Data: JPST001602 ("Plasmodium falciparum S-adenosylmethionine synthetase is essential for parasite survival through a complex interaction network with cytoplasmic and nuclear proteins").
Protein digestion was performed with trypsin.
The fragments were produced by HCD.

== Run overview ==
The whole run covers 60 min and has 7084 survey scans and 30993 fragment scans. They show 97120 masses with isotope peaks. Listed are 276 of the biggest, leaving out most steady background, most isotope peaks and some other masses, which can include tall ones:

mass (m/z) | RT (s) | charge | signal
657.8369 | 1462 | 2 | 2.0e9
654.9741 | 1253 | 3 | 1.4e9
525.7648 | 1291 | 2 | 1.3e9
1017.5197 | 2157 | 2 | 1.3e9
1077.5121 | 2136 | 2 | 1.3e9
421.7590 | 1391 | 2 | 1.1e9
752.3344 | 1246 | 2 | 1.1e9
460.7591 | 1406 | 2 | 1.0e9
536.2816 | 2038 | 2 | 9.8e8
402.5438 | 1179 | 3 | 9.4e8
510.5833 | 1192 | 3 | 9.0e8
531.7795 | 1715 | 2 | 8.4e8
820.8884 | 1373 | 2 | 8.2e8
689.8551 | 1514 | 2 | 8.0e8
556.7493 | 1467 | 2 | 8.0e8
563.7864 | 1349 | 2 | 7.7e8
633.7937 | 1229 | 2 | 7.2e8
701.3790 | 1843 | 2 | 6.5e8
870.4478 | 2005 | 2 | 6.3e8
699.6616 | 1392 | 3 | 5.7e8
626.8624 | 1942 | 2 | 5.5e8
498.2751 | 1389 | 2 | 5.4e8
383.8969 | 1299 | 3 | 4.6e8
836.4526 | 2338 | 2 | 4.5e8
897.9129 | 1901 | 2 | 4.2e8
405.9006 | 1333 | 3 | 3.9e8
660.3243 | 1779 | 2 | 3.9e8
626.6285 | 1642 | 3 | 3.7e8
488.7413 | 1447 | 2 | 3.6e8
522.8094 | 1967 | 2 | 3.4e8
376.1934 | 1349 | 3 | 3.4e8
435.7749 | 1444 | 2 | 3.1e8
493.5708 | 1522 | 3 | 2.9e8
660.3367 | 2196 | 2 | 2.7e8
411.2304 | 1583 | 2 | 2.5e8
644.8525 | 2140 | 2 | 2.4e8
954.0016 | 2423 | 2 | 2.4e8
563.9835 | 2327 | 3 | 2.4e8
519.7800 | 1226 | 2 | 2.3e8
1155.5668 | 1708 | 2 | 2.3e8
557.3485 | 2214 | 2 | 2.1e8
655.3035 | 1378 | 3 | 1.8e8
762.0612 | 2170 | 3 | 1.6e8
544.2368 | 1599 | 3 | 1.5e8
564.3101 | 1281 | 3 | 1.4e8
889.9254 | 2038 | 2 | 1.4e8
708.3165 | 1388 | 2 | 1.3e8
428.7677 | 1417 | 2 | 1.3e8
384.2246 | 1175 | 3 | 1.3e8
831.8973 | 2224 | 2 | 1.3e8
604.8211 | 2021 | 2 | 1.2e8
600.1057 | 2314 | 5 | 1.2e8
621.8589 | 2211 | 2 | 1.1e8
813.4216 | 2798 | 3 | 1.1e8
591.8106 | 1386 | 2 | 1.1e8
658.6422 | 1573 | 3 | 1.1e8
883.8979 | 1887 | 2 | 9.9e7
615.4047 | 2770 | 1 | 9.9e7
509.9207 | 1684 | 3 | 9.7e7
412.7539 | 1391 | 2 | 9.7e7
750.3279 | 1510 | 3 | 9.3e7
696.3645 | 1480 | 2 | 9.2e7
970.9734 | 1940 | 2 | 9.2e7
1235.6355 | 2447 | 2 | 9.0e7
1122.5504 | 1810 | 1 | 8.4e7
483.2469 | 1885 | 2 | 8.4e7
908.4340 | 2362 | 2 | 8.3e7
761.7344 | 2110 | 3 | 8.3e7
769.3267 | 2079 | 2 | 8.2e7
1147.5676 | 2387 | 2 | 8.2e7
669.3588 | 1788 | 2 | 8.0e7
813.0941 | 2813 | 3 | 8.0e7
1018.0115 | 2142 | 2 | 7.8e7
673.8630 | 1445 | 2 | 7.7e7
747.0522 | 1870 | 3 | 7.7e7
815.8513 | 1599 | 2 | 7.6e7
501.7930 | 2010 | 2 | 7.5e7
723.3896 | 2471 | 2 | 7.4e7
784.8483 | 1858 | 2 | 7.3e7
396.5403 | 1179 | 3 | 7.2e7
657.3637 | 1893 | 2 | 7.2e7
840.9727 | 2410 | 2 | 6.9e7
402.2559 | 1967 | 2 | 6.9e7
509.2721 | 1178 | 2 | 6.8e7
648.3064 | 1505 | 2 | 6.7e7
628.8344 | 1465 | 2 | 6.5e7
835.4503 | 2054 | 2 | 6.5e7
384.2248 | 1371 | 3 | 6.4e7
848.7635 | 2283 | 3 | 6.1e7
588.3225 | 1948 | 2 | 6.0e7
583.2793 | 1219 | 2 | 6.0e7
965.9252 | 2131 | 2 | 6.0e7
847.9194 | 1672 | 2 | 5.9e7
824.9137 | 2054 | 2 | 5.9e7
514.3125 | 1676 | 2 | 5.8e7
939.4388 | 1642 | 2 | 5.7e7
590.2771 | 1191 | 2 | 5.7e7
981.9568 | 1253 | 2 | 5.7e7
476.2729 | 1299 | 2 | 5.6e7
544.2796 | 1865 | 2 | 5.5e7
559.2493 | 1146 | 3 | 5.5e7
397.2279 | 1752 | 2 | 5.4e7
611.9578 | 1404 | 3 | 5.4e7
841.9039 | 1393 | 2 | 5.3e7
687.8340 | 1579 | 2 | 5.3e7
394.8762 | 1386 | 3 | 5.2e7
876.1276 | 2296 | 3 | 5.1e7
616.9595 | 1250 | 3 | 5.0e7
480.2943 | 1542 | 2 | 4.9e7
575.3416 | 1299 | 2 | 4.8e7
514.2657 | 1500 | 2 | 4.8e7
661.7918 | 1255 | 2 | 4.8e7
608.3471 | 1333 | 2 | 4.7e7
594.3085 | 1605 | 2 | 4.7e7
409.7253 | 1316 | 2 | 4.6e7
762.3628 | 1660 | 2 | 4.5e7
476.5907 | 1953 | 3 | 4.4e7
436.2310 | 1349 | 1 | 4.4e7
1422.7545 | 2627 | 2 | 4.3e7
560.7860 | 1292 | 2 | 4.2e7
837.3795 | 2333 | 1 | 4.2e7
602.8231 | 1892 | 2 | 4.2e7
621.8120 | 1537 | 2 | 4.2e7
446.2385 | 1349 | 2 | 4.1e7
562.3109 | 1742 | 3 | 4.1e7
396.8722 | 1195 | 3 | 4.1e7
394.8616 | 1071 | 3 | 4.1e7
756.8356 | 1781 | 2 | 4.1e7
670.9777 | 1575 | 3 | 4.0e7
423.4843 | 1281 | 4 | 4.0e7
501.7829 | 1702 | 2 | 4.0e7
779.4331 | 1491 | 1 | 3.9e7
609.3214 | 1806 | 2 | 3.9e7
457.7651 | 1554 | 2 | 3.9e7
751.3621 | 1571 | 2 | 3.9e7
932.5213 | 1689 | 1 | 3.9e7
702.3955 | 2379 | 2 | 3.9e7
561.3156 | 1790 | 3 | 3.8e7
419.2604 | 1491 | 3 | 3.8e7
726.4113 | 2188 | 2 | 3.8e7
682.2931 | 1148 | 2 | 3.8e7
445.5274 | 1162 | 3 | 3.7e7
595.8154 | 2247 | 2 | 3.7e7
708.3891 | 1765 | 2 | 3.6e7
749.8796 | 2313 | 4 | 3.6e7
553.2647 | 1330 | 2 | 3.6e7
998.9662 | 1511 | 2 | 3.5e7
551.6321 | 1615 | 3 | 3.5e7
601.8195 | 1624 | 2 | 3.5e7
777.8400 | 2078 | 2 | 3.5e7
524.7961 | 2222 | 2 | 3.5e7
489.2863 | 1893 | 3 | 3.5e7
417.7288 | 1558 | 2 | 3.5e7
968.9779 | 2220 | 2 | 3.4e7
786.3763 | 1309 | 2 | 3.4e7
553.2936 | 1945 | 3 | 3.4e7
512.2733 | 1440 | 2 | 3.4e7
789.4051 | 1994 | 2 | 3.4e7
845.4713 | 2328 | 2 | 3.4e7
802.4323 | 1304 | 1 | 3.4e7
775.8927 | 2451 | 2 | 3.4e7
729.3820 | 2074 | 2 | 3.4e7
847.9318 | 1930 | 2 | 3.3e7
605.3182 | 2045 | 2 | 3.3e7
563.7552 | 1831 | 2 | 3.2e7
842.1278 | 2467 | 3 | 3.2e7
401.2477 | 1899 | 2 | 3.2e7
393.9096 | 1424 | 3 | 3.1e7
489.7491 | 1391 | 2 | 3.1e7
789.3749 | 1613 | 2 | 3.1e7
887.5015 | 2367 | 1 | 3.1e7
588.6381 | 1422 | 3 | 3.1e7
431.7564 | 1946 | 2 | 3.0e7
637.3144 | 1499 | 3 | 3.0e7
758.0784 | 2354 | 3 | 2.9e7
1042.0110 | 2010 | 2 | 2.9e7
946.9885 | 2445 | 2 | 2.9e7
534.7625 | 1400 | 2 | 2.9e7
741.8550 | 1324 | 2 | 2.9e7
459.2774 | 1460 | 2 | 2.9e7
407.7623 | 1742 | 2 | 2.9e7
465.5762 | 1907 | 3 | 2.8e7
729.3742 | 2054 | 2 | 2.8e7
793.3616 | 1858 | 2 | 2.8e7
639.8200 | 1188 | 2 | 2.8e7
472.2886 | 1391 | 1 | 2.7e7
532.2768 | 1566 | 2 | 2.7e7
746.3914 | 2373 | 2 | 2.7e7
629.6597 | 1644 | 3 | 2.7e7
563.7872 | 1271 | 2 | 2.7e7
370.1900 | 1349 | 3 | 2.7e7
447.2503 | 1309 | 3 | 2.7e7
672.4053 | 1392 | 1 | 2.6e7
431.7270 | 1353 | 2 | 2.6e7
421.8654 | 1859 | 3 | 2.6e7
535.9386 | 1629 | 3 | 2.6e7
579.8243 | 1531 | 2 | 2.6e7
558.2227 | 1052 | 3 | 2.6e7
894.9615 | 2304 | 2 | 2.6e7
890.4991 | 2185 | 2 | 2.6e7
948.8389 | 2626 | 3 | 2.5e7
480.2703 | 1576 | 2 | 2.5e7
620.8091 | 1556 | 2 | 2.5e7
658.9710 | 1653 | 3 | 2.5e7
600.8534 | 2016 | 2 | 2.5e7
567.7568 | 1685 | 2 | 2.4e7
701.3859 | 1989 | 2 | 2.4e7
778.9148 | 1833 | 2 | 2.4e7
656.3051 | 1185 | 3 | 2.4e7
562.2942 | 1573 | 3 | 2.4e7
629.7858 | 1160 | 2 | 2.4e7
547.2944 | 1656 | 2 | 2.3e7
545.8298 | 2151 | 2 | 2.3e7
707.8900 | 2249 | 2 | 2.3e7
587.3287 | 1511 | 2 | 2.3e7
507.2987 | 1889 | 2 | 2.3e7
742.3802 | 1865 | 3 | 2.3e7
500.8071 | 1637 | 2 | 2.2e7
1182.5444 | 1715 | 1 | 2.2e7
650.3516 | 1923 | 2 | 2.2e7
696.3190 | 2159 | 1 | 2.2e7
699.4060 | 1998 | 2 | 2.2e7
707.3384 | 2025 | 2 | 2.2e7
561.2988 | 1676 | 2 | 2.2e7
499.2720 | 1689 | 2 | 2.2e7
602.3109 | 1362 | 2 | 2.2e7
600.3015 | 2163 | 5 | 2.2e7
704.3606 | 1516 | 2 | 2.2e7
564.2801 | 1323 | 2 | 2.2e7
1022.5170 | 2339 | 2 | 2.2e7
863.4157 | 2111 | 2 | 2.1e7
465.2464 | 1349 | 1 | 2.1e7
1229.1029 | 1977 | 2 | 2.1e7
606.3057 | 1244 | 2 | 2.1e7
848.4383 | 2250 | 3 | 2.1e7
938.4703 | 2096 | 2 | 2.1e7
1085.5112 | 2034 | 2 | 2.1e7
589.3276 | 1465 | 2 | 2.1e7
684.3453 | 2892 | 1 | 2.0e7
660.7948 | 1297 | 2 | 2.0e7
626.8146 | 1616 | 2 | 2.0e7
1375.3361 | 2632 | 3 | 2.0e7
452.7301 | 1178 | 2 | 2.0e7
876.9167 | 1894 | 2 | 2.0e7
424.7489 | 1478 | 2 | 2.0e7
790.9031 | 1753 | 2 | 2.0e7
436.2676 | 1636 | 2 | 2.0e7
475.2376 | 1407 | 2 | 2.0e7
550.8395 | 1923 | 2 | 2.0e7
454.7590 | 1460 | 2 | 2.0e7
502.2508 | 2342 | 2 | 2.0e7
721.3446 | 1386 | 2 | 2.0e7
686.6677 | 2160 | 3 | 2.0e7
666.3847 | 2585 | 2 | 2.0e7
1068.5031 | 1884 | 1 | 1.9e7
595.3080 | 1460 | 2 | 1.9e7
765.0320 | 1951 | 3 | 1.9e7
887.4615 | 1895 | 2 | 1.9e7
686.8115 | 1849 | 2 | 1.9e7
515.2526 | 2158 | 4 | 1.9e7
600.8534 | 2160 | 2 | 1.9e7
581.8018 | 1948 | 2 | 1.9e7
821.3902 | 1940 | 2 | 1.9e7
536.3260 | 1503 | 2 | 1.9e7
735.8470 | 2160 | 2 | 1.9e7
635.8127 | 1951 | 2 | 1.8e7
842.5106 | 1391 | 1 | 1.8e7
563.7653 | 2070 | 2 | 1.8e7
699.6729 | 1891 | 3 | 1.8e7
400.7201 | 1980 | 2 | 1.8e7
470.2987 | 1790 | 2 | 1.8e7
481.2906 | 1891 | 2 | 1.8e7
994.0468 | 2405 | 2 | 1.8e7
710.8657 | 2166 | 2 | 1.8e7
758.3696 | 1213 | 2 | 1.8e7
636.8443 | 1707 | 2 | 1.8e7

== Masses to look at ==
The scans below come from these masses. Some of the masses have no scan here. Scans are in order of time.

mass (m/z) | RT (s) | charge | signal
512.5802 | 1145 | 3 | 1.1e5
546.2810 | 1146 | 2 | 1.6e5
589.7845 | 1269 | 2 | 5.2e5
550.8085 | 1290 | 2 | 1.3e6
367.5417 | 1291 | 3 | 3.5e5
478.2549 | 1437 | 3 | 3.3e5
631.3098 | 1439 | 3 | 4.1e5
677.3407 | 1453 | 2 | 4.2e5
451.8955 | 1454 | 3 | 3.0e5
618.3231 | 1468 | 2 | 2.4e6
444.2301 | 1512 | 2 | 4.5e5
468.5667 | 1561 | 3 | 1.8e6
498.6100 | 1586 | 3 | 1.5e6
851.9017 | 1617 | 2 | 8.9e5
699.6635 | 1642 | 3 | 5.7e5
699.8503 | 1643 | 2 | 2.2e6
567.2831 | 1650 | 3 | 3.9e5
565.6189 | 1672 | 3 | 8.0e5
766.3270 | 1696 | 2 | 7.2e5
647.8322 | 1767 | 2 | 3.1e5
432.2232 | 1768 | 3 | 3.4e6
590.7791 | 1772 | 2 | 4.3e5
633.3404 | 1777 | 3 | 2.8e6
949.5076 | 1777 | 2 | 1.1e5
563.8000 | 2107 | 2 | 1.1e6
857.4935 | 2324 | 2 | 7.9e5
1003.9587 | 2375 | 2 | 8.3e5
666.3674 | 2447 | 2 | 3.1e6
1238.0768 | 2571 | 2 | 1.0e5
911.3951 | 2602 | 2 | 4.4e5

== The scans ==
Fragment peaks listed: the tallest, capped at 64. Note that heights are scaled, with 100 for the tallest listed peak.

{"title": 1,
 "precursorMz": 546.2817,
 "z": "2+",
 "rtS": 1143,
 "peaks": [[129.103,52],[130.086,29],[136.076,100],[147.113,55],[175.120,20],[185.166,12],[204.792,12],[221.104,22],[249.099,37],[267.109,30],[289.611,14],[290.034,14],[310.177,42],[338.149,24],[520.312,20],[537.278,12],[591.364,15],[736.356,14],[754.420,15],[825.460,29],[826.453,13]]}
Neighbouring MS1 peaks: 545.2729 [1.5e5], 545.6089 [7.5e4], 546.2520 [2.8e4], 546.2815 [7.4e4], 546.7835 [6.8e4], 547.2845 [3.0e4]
ID: EHAYAPIYK [very high]
Annotation: 147.113 is y1 | 310.177 is y2 | 520.312 is y4 | 754.420 is y6 | 825.460 is y7 | 267.109 is b2 | 338.149 is b3 | 129.103 is y1-H2O | 130.086 is y1-NH3 | 249.099 is b2-H2O | 537.278 is precursor-H2O^2+ | 136.076 is imm. Y

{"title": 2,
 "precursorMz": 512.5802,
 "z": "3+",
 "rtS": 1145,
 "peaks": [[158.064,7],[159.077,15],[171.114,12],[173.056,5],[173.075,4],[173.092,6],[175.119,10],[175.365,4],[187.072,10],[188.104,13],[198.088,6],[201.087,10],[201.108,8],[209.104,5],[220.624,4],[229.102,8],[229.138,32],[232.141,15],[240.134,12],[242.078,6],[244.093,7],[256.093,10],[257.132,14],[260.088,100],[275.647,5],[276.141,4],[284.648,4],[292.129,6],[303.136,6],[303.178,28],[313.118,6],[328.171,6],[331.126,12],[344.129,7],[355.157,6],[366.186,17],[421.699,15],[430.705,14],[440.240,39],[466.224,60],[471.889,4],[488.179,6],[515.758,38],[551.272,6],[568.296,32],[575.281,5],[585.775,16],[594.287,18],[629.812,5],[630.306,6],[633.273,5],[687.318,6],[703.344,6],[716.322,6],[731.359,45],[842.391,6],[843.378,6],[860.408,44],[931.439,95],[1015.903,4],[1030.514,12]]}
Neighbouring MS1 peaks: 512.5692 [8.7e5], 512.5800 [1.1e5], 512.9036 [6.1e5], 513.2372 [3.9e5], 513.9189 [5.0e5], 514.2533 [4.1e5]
ID: ADARMLM[Oxidation]YQHQR [low] / ADARM[Oxidation]LMYQHQR [low]
Positional isomers that this scan does not fully resolve.
Annotation (top candidate): 175.119 is y1 | 303.178 is y2 | 440.240 is y3 | 220.624 is y3^2+ | 568.296 is y4 | 284.648 is y4^2+ | 731.359 is y5 | 366.186 is y5^2+ | 187.072 is b2 | 551.272 is y4-NH3 | 276.141 is y4-NH3^2+ | 159.077 is a2

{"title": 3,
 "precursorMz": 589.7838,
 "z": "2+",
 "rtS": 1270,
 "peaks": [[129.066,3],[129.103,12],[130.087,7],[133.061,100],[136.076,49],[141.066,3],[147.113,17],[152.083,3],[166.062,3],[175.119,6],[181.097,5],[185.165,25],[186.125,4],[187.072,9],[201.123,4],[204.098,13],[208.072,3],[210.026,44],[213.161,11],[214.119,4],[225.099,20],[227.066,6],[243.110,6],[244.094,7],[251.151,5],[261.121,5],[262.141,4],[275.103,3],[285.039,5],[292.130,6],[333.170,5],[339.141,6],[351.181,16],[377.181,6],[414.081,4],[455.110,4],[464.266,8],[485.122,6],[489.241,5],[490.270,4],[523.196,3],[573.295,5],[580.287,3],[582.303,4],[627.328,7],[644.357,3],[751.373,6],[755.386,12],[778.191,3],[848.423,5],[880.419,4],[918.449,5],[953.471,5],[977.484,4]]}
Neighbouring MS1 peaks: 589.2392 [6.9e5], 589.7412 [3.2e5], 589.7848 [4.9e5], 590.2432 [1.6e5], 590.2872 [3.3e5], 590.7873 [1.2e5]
ID: NVHLYQYQN [very high]
Annotation: 133.061 is y1 | 261.121 is y2 | 214.119 is b2 | 351.181 is b3 | 464.266 is b4 | 627.328 is b5 | 755.386 is b6 | 918.449 is b7 | 243.110 is y2-H2O | 244.094 is y2-NH3 | 333.170 is b3-H2O | 186.125 is a2 | 251.151 is int. HL | 292.130 is int. YQ | 136.076 is imm. Y

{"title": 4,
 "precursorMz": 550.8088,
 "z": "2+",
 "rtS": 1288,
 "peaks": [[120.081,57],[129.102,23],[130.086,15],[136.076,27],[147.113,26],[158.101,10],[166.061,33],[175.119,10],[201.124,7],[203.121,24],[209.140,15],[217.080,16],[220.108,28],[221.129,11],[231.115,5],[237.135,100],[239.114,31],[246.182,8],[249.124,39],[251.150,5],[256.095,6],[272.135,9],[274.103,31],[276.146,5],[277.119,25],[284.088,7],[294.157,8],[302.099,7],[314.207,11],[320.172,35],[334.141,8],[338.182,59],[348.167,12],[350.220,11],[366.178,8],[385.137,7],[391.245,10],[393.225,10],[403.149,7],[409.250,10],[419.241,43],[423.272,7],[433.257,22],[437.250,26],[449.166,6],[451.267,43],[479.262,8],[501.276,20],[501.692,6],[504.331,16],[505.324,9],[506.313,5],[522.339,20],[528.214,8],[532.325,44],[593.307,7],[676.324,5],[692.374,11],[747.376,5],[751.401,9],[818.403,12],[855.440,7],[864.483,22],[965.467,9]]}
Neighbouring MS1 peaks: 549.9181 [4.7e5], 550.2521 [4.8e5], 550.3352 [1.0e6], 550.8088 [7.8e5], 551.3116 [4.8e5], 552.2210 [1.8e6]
ID: VHIENVYVK [very high]
Annotation: 147.113 is y1 | 246.182 is y2 | 409.250 is y3 | 751.401 is y6 | 864.483 is y7 | 501.276 is y8^2+ | 237.135 is b2 | 350.220 is b3 | 479.262 is b4 | 593.307 is b5 | 692.374 is b6 | 855.440 is b7 | 129.102 is y1-H2O | 130.086 is y1-NH3 | 209.140 is a2 | 451.267 is a4 | 136.076 is imm. Y

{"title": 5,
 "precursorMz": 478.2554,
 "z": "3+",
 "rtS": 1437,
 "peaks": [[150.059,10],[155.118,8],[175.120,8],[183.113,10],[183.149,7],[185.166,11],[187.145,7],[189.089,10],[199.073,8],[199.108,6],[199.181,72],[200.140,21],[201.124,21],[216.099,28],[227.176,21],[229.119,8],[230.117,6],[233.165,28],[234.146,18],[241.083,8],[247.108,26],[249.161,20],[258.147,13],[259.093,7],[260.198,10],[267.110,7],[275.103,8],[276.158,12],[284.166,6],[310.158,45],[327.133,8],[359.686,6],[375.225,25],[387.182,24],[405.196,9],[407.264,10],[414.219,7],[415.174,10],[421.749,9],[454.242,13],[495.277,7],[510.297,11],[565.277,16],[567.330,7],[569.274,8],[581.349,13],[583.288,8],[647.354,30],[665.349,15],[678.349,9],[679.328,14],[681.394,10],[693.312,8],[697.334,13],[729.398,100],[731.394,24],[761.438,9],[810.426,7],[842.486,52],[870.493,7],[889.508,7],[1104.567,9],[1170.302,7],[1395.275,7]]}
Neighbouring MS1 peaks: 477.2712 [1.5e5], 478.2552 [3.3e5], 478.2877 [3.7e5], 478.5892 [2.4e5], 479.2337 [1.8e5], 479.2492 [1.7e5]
ID: TNIDTQIHYLSK [high]
Annotation: 234.146 is y2 | 510.297 is y4 | 647.354 is y5 | 495.277 is y8^2+ | 1104.567 is y9 | 216.099 is b2 | 870.493 is y7-H2O | 199.073 is b2-NH3

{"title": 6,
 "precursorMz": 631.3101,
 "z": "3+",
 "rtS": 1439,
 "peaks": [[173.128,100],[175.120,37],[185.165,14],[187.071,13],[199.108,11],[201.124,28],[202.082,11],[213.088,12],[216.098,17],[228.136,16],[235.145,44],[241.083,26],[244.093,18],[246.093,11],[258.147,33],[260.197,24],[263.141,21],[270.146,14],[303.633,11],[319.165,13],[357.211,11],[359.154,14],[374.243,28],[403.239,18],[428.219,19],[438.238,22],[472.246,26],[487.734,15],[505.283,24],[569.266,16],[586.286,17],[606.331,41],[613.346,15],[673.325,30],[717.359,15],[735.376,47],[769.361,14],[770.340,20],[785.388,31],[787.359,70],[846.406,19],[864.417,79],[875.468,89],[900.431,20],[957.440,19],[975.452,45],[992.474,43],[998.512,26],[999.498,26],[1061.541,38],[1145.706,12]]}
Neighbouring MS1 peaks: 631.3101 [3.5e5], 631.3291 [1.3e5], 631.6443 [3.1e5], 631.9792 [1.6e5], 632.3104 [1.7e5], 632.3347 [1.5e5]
ID: DKDINSNIQEETMNIK [very high]
Annotation: 260.197 is y2 | 374.243 is y3 | 505.283 is y4 | 606.331 is y5 | 735.376 is y6 | 864.417 is y7 | 992.474 is y8 | 359.154 is b3 | 472.246 is b4 | 586.286 is b5 | 673.325 is b6 | 787.359 is b7 | 900.431 is b8 | 357.211 is y3-NH3 | 717.359 is y6-H2O | 846.406 is y7-H2O | 975.452 is y8-NH3 | 487.734 is y8-H2O^2+ | 569.266 is b5-NH3 | 769.361 is b7-H2O | 770.340 is b7-NH3 | 202.082 is int. NS | 228.136 is int. IN | 246.093 is int. MN

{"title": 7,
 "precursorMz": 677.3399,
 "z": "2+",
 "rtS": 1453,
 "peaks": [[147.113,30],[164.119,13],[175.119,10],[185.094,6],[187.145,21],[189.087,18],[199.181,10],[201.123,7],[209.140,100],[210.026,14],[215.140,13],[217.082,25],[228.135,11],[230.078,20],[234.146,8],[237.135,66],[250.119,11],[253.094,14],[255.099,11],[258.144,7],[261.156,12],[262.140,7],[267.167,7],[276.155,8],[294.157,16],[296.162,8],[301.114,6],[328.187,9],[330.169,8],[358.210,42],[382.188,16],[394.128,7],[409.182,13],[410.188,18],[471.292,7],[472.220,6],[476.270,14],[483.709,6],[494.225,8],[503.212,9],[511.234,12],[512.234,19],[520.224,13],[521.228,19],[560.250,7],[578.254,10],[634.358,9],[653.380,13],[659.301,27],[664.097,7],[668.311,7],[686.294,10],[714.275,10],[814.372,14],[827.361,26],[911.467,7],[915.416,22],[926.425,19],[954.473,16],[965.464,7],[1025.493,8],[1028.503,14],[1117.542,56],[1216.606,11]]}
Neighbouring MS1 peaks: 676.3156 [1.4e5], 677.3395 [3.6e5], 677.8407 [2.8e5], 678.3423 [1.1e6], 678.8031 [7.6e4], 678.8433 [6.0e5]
ID: HVYYLSDSLEK [very high]
Annotation: 147.113 is y1 | 276.155 is y2 | 476.270 is y4 | 954.473 is y8 | 1117.542 is y9 | 1216.606 is y10 | 237.135 is b2 | 382.188 is b6^2+ | 258.144 is y2-H2O | 209.140 is a2

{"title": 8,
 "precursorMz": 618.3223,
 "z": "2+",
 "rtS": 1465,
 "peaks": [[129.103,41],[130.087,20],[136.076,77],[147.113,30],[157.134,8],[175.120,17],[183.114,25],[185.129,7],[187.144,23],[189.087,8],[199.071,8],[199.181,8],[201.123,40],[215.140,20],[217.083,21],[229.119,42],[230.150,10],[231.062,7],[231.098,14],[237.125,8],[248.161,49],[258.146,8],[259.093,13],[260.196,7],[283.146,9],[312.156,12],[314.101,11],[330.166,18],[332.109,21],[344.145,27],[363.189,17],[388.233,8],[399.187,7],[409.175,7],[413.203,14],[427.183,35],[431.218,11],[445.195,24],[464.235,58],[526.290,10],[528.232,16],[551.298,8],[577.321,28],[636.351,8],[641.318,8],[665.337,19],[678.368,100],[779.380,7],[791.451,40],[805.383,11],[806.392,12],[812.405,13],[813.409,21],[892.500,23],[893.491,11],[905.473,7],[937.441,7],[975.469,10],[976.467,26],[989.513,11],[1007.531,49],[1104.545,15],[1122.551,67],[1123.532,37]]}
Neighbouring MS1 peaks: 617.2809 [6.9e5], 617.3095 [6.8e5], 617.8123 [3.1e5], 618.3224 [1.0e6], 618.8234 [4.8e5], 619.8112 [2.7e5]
ID: IDDTITITDTK [very high]
Annotation: 147.113 is y1 | 248.161 is y2 | 363.189 is y3 | 464.235 is y4 | 577.321 is y5 | 678.368 is y6 | 791.451 is y7 | 892.500 is y8 | 1007.531 is y9 | 1122.551 is y10 | 229.119 is b2 | 344.145 is b3 | 445.195 is b4 | 129.103 is y1-H2O | 130.087 is y1-NH3 | 230.150 is y2-H2O | 989.513 is y9-H2O | 1104.545 is y10-H2O | 427.183 is b4-H2O | 641.318 is b6-H2O | 201.123 is a2 | 187.144 is int. TI-CO | 189.087 is int. DT-CO | 199.071 is int. DT-H2O | 215.140 is int. TI | 217.083 is int. DT | 231.062 is int. DD | 312.156 is int. DTI-H2O | 314.101 is int. DDT-H2O | 330.166 is int. DTI | 332.109 is int. DDT | 431.218 is int. DTIT
Likely also present: EEYFNYVNR, charge 2, m/z 617.28; its peaks: 175.120 is y1 | 259.093 is b2 | 388.233 is y3 | 551.298 is y4 | 665.337 is y5 | 812.405 is y6 | 975.469 is y7

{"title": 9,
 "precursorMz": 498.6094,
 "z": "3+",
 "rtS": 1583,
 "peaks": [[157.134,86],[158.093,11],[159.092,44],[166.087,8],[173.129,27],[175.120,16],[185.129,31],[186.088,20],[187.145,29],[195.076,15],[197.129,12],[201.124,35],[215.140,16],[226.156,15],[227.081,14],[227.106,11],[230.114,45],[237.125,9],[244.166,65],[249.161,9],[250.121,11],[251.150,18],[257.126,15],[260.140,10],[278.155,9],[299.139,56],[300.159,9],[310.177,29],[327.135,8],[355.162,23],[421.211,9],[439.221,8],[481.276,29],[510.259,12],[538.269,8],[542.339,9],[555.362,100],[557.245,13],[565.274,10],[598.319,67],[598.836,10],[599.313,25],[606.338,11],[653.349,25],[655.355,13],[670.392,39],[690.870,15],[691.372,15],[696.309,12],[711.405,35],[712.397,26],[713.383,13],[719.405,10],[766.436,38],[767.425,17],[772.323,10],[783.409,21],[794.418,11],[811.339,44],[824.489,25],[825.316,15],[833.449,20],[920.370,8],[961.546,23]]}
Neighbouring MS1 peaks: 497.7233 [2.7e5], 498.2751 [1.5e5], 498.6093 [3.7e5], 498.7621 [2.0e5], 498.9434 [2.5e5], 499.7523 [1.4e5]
ID: LANAYHLLPEQPK [very high]
Annotation: 244.166 is y2 | 598.319 is y5 | 711.405 is y6 | 824.489 is y7 | 961.546 is y8 | 481.276 is y8^2+ | 655.355 is y11^2+ | 690.870 is y12^2+ | 185.129 is b2 | 783.409 is b7 | 226.156 is y2-H2O | 157.134 is a2 | 257.126 is int. ANA | 355.162 is int. PEQ | 691.372 is y12^2+ 13C

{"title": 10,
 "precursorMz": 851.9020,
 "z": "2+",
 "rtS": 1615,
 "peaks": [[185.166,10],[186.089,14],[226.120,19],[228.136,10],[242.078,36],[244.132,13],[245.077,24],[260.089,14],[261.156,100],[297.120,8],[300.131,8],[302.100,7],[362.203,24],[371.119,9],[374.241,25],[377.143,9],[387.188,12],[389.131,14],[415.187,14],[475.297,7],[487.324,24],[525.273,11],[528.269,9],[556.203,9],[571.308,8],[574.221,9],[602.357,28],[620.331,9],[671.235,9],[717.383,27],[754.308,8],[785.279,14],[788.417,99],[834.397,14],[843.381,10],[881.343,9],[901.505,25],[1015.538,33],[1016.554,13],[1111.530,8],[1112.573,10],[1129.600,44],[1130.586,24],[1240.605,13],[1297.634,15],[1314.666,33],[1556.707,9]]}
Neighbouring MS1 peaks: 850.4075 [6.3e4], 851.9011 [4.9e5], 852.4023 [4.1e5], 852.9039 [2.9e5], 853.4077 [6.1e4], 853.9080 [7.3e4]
ID: GSDEGQNNIADDLINK [very high]
Annotation: 261.156 is y2 | 374.241 is y3 | 487.324 is y4 | 602.357 is y5 | 717.383 is y6 | 788.417 is y7 | 901.505 is y8 | 1015.538 is y9 | 1129.600 is y10 | 1314.666 is y12 | 260.089 is b3 | 389.131 is b4 | 574.221 is b6 | 1556.707 is b15 | 244.132 is y2-NH3 | 1112.573 is y10-NH3 | 1240.605 is y11-NH3 | 620.331 is y11-H2O^2+ | 1297.634 is y12-NH3 | 242.078 is b3-H2O | 371.119 is b4-H2O | 556.203 is b6-H2O | 671.235 is b7-NH3 | 785.279 is b8-NH3 | 843.381 is precursor-NH3^2+ | 186.089 is int. GQ | 228.136 is int. NI | 245.077 is int. DE | 300.131 is int. GQN | 302.100 is int. DEG

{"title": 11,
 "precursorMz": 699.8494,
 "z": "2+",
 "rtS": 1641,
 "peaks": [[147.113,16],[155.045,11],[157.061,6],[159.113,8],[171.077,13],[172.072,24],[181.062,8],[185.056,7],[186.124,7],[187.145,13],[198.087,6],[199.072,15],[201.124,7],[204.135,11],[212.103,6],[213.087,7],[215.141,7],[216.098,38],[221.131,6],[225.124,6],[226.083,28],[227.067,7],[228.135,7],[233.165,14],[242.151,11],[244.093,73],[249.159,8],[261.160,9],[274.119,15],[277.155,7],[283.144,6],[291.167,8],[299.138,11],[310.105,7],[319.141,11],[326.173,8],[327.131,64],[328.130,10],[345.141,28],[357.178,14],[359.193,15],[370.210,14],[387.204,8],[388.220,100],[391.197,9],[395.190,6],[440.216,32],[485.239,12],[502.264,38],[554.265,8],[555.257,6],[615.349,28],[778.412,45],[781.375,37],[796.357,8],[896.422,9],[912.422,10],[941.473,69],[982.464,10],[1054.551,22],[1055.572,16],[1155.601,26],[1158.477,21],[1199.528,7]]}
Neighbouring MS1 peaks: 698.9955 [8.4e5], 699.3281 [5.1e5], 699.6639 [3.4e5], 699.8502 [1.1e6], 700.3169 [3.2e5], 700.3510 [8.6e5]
ID: NETLYYLNPSGK [very high]
Annotation: 147.113 is y1 | 204.135 is y2 | 291.167 is y3 | 388.220 is y4 | 502.264 is y5 | 615.349 is y6 | 778.412 is y7 | 941.473 is y8 | 1054.551 is y9 | 1155.601 is y10 | 244.093 is b2 | 345.141 is b3 | 186.124 is y2-H2O | 370.210 is y4-H2O | 485.239 is y5-NH3 | 226.083 is b2-H2O | 227.067 is b2-NH3 | 327.131 is b3-H2O | 440.216 is b4-H2O | 216.098 is a2 | 187.145 is int. TL-CO | 212.103 is int. NP | 215.141 is int. TL | 228.135 is int. LN | 249.159 is int. LY-CO | 277.155 is int. LY | 299.138 is int. NPS | 391.197 is int. YLN | 554.265 is int. YYLN

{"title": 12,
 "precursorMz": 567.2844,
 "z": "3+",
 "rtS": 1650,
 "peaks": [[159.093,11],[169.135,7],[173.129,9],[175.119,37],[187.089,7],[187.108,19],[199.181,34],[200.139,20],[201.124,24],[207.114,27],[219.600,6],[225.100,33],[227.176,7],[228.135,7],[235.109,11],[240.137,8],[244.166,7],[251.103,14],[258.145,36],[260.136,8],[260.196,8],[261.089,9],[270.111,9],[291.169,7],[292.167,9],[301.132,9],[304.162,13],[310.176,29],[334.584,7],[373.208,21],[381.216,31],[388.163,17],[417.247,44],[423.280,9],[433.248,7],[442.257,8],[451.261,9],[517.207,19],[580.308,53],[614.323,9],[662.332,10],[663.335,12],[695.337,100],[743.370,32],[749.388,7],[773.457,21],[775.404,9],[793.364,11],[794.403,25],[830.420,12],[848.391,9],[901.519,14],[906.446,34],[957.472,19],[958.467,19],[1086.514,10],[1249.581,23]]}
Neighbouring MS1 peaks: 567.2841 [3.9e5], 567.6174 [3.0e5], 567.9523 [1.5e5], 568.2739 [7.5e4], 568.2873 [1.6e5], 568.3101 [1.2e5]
ID: IISHYEYVDYIER [very high]
Annotation: 175.119 is y1 | 304.162 is y2 | 417.247 is y3 | 580.308 is y4 | 695.337 is y5 | 794.403 is y6 | 957.472 is y7 | 1086.514 is y8 | 1249.581 is y9 | 227.176 is b2 | 451.261 is b4 | 614.323 is b5 | 743.370 is b6 | 906.446 is b7 | 433.248 is b4-H2O | 199.181 is a2 | 173.129 is int. IS-CO | 201.124 is int. IS | 225.100 is int. SH | 301.132 is int. HY | 388.163 is int. SHY | 517.207 is int. SHYE

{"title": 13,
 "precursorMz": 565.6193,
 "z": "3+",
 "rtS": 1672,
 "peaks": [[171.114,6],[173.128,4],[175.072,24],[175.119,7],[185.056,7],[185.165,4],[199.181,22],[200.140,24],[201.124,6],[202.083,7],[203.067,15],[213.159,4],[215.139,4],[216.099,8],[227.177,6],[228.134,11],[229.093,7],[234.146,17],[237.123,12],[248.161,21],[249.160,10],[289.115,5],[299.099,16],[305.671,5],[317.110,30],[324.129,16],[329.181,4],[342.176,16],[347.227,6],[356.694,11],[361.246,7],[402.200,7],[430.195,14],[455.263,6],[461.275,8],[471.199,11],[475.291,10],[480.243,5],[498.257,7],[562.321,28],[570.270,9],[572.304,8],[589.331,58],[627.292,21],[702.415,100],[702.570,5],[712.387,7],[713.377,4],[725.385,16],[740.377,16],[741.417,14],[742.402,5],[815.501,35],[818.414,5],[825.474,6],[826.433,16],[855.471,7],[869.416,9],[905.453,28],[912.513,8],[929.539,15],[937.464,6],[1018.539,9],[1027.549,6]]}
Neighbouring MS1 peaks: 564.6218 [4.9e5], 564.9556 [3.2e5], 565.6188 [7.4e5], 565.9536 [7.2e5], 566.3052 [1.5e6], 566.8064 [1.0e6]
ID: GEHFVGLETYTNISK [very high]
Annotation: 234.146 is y2 | 347.227 is y3 | 461.275 is y4 | 562.321 is y5 | 725.385 is y6 | 826.433 is y7 | 324.129 is b3 | 471.199 is b4 | 570.270 is b5 | 627.292 is b6 | 740.377 is b7 | 869.416 is b8 | 937.464 is y8-H2O | 329.181 is int. TNI
Likely also present: DSNLLNNITK, charge 2, m/z 566.31; its peaks: 203.067 is b2 | 248.161 is y2 | 317.110 is b3 | 361.246 is y3 | 430.195 is b4 | 475.291 is y4 | 589.331 is y5 | 702.415 is y6 | 815.501 is y7 | 929.539 is y8

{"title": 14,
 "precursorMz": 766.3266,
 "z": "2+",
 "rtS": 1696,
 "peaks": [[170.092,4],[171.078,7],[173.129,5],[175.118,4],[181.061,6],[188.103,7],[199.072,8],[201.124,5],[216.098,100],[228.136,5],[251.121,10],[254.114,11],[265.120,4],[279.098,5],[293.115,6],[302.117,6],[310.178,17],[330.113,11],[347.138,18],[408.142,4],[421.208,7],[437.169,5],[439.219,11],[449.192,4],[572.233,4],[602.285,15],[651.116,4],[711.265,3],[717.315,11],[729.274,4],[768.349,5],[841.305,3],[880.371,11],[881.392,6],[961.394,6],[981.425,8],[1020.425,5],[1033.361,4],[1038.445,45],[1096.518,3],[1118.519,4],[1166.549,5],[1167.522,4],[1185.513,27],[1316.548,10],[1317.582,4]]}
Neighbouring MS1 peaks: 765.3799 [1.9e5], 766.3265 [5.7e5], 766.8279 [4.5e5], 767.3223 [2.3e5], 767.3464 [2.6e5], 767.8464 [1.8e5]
ID: TNMFGTYDYEYK [very high]
Annotation: 310.178 is y2 | 439.219 is y3 | 602.285 is y4 | 717.315 is y5 | 880.371 is y6 | 981.425 is y7 | 1038.445 is y8 | 1185.513 is y9 | 1316.548 is y10 | 216.098 is b2 | 347.138 is b3 | 421.208 is y3-H2O | 1020.425 is y8-H2O | 1167.522 is y9-H2O | 199.072 is b2-NH3 | 330.113 is b3-NH3 | 188.103 is a2 | 265.120 is int. TY | 279.098 is int. YD | 293.115 is int. YE | 408.142 is int. DYE | 437.169 is int. GTYD

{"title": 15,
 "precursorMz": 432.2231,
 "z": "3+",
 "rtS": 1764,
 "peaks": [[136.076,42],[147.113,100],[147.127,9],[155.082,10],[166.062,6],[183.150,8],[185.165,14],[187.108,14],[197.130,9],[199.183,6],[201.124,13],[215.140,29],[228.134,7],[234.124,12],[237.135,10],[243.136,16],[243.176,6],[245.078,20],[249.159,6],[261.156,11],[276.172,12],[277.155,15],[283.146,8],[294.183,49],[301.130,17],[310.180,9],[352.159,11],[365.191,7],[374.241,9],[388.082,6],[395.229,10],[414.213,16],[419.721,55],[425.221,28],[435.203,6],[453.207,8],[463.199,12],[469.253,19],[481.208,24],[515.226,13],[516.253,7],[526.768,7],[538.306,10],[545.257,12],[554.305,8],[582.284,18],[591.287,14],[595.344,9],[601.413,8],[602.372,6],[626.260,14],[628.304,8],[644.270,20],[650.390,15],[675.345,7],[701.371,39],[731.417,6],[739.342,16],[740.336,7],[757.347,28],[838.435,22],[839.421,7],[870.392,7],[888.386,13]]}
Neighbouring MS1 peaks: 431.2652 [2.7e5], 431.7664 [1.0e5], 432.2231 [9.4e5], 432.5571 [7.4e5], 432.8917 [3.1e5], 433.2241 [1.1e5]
ID: LEDVHYIMFK [very high]
Annotation: 147.113 is y1 | 294.183 is y2 | 425.221 is y3 | 538.306 is y4 | 701.371 is y5 | 838.435 is y6 | 419.721 is y6^2+ | 469.253 is y7^2+ | 526.768 is y8^2+ | 591.287 is y9^2+ | 243.136 is b2 | 757.347 is b6 | 276.172 is y2-H2O | 277.155 is y2-NH3 | 582.284 is y9-H2O^2+ | 739.342 is b6-H2O | 215.140 is a2 | 237.135 is int. VH | 245.078 is int. ED | 301.130 is int. HY | 414.213 is int. HYI | 481.208 is int. EDVH | 515.226 is int. DVHY | 545.257 is int. HYIM | 136.076 is imm. Y

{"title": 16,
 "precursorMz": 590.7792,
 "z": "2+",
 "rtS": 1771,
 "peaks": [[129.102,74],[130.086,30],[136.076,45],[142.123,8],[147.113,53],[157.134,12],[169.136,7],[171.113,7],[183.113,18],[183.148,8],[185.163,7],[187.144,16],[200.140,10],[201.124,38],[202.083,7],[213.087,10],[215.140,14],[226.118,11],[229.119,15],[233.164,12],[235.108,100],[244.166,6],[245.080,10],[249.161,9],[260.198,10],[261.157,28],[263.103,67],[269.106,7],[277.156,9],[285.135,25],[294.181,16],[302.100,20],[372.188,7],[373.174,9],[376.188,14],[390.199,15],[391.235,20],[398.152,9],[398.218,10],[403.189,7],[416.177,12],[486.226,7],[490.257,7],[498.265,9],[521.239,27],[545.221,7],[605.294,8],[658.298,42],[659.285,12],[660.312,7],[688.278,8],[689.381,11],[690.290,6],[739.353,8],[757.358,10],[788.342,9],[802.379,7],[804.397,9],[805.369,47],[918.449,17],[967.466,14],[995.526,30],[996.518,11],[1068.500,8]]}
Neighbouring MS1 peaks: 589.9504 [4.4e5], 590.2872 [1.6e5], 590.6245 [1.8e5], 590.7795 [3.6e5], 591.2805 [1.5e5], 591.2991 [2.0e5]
ID: DFIFHMENK [very high]
Annotation: 147.113 is y1 | 261.157 is y2 | 390.199 is y3 | 521.239 is y4 | 658.298 is y5 | 805.369 is y6 | 403.189 is y6^2+ | 918.449 is y7 | 263.103 is b2 | 376.188 is b3 | 660.312 is b5 | 129.102 is y1-H2O | 130.086 is y1-NH3 | 372.188 is y3-H2O | 373.174 is y3-NH3 | 788.342 is y6-NH3 | 235.108 is a2 | 269.106 is int. HM | 285.135 is int. FH | 398.152 is int. HME | 398.218 is int. IFH | 416.177 is int. FHM | 545.221 is int. FHME

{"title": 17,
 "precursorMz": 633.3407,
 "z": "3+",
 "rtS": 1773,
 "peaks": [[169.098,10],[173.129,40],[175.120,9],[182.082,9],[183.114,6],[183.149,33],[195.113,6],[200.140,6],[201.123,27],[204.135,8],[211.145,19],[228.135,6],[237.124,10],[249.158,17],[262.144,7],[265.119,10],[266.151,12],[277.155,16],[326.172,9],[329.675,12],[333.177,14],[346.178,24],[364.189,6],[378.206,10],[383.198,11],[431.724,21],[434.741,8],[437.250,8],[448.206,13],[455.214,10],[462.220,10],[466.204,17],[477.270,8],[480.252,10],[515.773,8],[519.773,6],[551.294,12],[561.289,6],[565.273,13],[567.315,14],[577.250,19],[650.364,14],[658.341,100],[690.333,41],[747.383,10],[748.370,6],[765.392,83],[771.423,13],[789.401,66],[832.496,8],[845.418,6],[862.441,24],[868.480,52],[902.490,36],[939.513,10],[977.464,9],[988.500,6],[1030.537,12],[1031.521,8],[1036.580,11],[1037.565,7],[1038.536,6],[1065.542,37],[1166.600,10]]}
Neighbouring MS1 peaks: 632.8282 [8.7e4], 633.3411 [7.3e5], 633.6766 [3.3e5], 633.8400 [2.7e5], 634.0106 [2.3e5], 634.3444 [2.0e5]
ID: SIVHNVDPPAPLPLDEGK [very high]
Annotation: 204.135 is y2 | 333.177 is y3 | 448.206 is y4 | 561.289 is y5 | 658.341 is y6 | 329.675 is y6^2+ | 771.423 is y7 | 868.480 is y8 | 434.741 is y8^2+ | 939.513 is y9 | 1036.580 is y10 | 567.315 is y11^2+ | 201.123 is b2 | 437.250 is b4 | 551.294 is b5 | 650.364 is b6 | 765.392 is b7 | 383.198 is b7^2+ | 862.441 is b8 | 431.724 is b8^2+ | 480.252 is b9^2+ | 1030.537 is b10 | 515.773 is b10^2+ | 183.114 is b2-H2O | 747.383 is b7-H2O | 748.370 is b7-NH3 | 845.418 is b8-NH3 | 173.129 is a2 | 169.098 is int. PA | 183.149 is int. PL-CO | 195.113 is int. PP | 211.145 is int. PL | 266.151 is int. PPA | 326.172 is int. PLD | 455.214 is int. PLDE | 466.204 is int. HNVD

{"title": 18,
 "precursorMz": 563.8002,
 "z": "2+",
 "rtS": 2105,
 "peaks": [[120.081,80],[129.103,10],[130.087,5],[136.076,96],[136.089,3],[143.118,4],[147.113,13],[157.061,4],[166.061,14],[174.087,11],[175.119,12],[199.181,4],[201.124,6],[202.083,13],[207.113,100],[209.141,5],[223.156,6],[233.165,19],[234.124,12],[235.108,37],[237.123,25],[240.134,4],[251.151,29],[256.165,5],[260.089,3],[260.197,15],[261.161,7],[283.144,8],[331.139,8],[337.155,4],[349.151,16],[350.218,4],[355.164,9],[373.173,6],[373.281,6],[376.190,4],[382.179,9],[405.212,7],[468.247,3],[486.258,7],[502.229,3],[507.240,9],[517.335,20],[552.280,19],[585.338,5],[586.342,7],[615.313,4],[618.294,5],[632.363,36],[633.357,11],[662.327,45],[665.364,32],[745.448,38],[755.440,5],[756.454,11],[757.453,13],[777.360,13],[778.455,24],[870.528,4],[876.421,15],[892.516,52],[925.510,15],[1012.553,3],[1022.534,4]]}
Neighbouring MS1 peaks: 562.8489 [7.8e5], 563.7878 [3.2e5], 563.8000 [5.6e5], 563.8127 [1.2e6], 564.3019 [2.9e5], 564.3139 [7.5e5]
ID: NSFLLFTER [very high]
Annotation: 175.119 is y1 | 405.212 is y3 | 552.280 is y4 | 665.364 is y5 | 778.455 is y6 | 925.510 is y7 | 1012.553 is y8 | 202.083 is b2 | 349.151 is b3 | 331.139 is b3-H2O | 174.087 is a2 | 120.081 is imm. F

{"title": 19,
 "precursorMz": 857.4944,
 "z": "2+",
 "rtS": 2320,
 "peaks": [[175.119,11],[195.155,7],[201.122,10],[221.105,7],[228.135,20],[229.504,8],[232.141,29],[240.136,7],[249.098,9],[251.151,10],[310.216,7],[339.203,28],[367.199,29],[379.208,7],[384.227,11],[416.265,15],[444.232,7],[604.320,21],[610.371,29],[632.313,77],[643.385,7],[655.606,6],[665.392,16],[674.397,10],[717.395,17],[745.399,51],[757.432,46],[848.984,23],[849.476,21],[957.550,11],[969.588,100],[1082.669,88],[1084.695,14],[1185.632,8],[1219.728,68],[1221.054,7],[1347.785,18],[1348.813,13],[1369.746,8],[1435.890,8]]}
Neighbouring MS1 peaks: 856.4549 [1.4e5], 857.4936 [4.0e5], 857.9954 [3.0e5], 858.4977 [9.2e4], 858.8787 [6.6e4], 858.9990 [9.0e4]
ID: [Gln->pyro-Glu]-QGVVQHLLVNNLAIGR [very high]
Annotation: 175.119 is y1 | 232.141 is y2 | 416.265 is y4 | 643.385 is y6 | 757.432 is y7 | 969.588 is y9 | 1082.669 is y10 | 1219.728 is y11 | 610.371 is y11^2+ | 1347.785 is y12 | 674.397 is y12^2+ | 367.199 is b4 | 632.313 is b6 | 745.399 is b7 | 957.550 is b9 | 1185.632 is b11 | 1369.746 is b13 | 240.136 is a3 | 339.203 is a4 | 604.320 is a6 | 848.984 is precursor-NH3^2+ | 228.135 is int. VQ | 251.151 is int. HL | 379.208 is int. QHL | 384.227 is int. GVVQ

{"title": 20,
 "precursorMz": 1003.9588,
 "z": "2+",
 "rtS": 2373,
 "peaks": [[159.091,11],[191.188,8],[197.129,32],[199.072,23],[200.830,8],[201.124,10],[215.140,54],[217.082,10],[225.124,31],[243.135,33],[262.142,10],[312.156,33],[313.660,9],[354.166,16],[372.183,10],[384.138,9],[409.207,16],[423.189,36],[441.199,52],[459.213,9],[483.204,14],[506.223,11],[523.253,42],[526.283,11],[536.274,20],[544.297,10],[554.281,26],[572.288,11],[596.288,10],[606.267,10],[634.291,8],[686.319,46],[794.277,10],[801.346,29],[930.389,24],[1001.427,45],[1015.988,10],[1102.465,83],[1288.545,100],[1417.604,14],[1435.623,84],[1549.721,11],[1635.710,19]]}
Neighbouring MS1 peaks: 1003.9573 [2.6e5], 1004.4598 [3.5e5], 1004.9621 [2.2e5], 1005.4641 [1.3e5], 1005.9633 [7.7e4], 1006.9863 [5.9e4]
ID: EIESLFWTAEDYNFDK [very high]
Annotation: 262.142 is y2 | 409.207 is y3 | 523.253 is y4 | 686.319 is y5 | 801.346 is y6 | 930.389 is y7 | 1001.427 is y8 | 1102.465 is y9 | 1288.545 is y10 | 1435.623 is y11 | 1635.710 is y13 | 243.135 is b2 | 372.183 is b3 | 459.213 is b4 | 572.288 is b5 | 506.223 is y4-NH3 | 1417.604 is y11-H2O | 225.124 is b2-H2O | 354.166 is b3-H2O | 441.199 is b4-H2O | 554.281 is b5-H2O | 215.140 is a2 | 544.297 is a5 | 199.072 is int. ES-H2O | 201.124 is int. SL | 217.082 is int. ES | 159.091 is imm. W

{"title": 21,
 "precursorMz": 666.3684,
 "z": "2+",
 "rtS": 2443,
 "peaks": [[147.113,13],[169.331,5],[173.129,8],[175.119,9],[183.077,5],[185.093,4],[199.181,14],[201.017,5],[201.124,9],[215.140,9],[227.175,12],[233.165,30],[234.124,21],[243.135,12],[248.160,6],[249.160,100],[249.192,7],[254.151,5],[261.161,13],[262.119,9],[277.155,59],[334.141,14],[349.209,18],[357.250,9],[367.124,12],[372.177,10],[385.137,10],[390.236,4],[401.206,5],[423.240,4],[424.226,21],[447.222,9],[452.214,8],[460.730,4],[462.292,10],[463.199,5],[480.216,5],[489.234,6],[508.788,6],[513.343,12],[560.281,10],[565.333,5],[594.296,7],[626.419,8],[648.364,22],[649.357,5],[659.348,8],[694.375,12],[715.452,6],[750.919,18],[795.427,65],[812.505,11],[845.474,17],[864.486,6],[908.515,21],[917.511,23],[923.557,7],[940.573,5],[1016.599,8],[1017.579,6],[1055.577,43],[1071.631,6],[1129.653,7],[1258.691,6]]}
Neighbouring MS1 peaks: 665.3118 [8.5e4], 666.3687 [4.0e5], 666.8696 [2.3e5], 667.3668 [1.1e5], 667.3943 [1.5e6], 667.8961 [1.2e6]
ID: YIFIFGEITTK [very high]
Annotation: 147.113 is y1 | 248.160 is y2 | 349.209 is y3 | 462.292 is y4 | 648.364 is y6 | 795.427 is y7 | 908.515 is y8 | 1055.577 is y9 | 277.155 is b2 | 424.226 is b3 | 249.160 is a2 | 215.140 is int. IT | 233.165 is int. IF-CO | 243.135 is int. EI | 261.161 is int. IF | 334.141 is int. FGE | 401.206 is int. GEIT | 447.222 is int. IFGE

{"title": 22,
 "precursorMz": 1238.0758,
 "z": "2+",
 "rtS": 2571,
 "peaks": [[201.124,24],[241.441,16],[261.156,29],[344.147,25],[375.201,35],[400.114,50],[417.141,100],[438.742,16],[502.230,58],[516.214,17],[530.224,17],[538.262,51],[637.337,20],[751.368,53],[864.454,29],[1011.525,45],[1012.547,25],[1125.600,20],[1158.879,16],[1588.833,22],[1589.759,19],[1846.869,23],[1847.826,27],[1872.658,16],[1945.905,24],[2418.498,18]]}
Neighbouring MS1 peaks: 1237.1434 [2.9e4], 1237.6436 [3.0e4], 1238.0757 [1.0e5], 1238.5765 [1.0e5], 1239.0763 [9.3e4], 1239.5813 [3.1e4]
ID: WDDIVEEDDSFIFLNVYNNK [very high]
Annotation: 261.156 is y2 | 375.201 is y3 | 538.262 is y4 | 637.337 is y5 | 751.368 is y6 | 864.454 is y7 | 1011.525 is y8 | 1846.869 is y15 | 1945.905 is y16 | 417.141 is b3 | 530.224 is b4 | 502.230 is a4 | 344.147 is int. DDI

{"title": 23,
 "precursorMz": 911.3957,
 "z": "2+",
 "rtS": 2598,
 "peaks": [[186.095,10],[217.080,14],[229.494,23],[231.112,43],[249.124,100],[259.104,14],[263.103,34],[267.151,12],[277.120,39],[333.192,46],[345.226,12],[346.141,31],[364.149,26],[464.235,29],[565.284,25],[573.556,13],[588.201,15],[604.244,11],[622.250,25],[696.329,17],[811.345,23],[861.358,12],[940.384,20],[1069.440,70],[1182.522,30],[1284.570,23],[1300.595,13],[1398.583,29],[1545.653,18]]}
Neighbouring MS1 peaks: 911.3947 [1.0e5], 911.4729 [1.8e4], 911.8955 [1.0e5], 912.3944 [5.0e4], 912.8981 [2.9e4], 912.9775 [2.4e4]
ID: EFFDTIEEDMTMWK [very high]
Annotation: 333.192 is y2 | 464.235 is y3 | 565.284 is y4 | 696.329 is y5 | 811.345 is y6 | 940.384 is y7 | 1069.440 is y8 | 1182.522 is y9 | 1398.583 is y11 | 1545.653 is y12 | 277.120 is b2 | 259.104 is b2-H2O | 622.250 is b5-H2O | 249.124 is a2 | 263.103 is int. FD | 346.141 is int. FDT-H2O | 364.149 is int. FDT

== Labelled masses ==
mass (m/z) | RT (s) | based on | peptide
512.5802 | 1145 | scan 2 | ADARMLM[Oxidation]YQHQR (site uncertain)
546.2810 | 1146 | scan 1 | EHAYAPIYK
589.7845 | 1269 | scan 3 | NVHLYQYQN
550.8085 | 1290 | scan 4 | VHIENVYVK
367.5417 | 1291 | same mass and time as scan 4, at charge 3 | VHIENVYVK
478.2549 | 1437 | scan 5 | TNIDTQIHYLSK
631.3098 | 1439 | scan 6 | DKDINSNIQEETMNIK
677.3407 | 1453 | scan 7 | HVYYLSDSLEK
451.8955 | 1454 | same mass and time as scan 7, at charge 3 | HVYYLSDSLEK
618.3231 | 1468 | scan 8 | IDDTITITDTK
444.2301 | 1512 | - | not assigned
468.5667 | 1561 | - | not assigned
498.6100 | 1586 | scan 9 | LANAYHLLPEQPK
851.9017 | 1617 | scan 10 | GSDEGQNNIADDLINK
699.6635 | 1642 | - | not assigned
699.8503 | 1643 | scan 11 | NETLYYLNPSGK
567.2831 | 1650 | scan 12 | IISHYEYVDYIER
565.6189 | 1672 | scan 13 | GEHFVGLETYTNISK
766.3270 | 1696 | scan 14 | TNMFGTYDYEYK
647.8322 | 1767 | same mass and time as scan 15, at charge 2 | LEDVHYIMFK
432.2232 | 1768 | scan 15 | LEDVHYIMFK
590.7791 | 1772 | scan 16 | DFIFHMENK
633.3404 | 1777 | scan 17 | SIVHNVDPPAPLPLDEGK
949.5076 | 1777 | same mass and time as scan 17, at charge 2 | SIVHNVDPPAPLPLDEGK
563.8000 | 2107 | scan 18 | NSFLLFTER
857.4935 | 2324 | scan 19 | [Gln->pyro-Glu]-QGVVQHLLVNNLAIGR
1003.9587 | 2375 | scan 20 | EIESLFWTAEDYNFDK
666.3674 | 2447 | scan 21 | YIFIFGEITTK
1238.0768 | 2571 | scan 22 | WDDIVEEDDSFIFLNVYNNK
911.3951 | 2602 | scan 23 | EFFDTIEEDMTMWK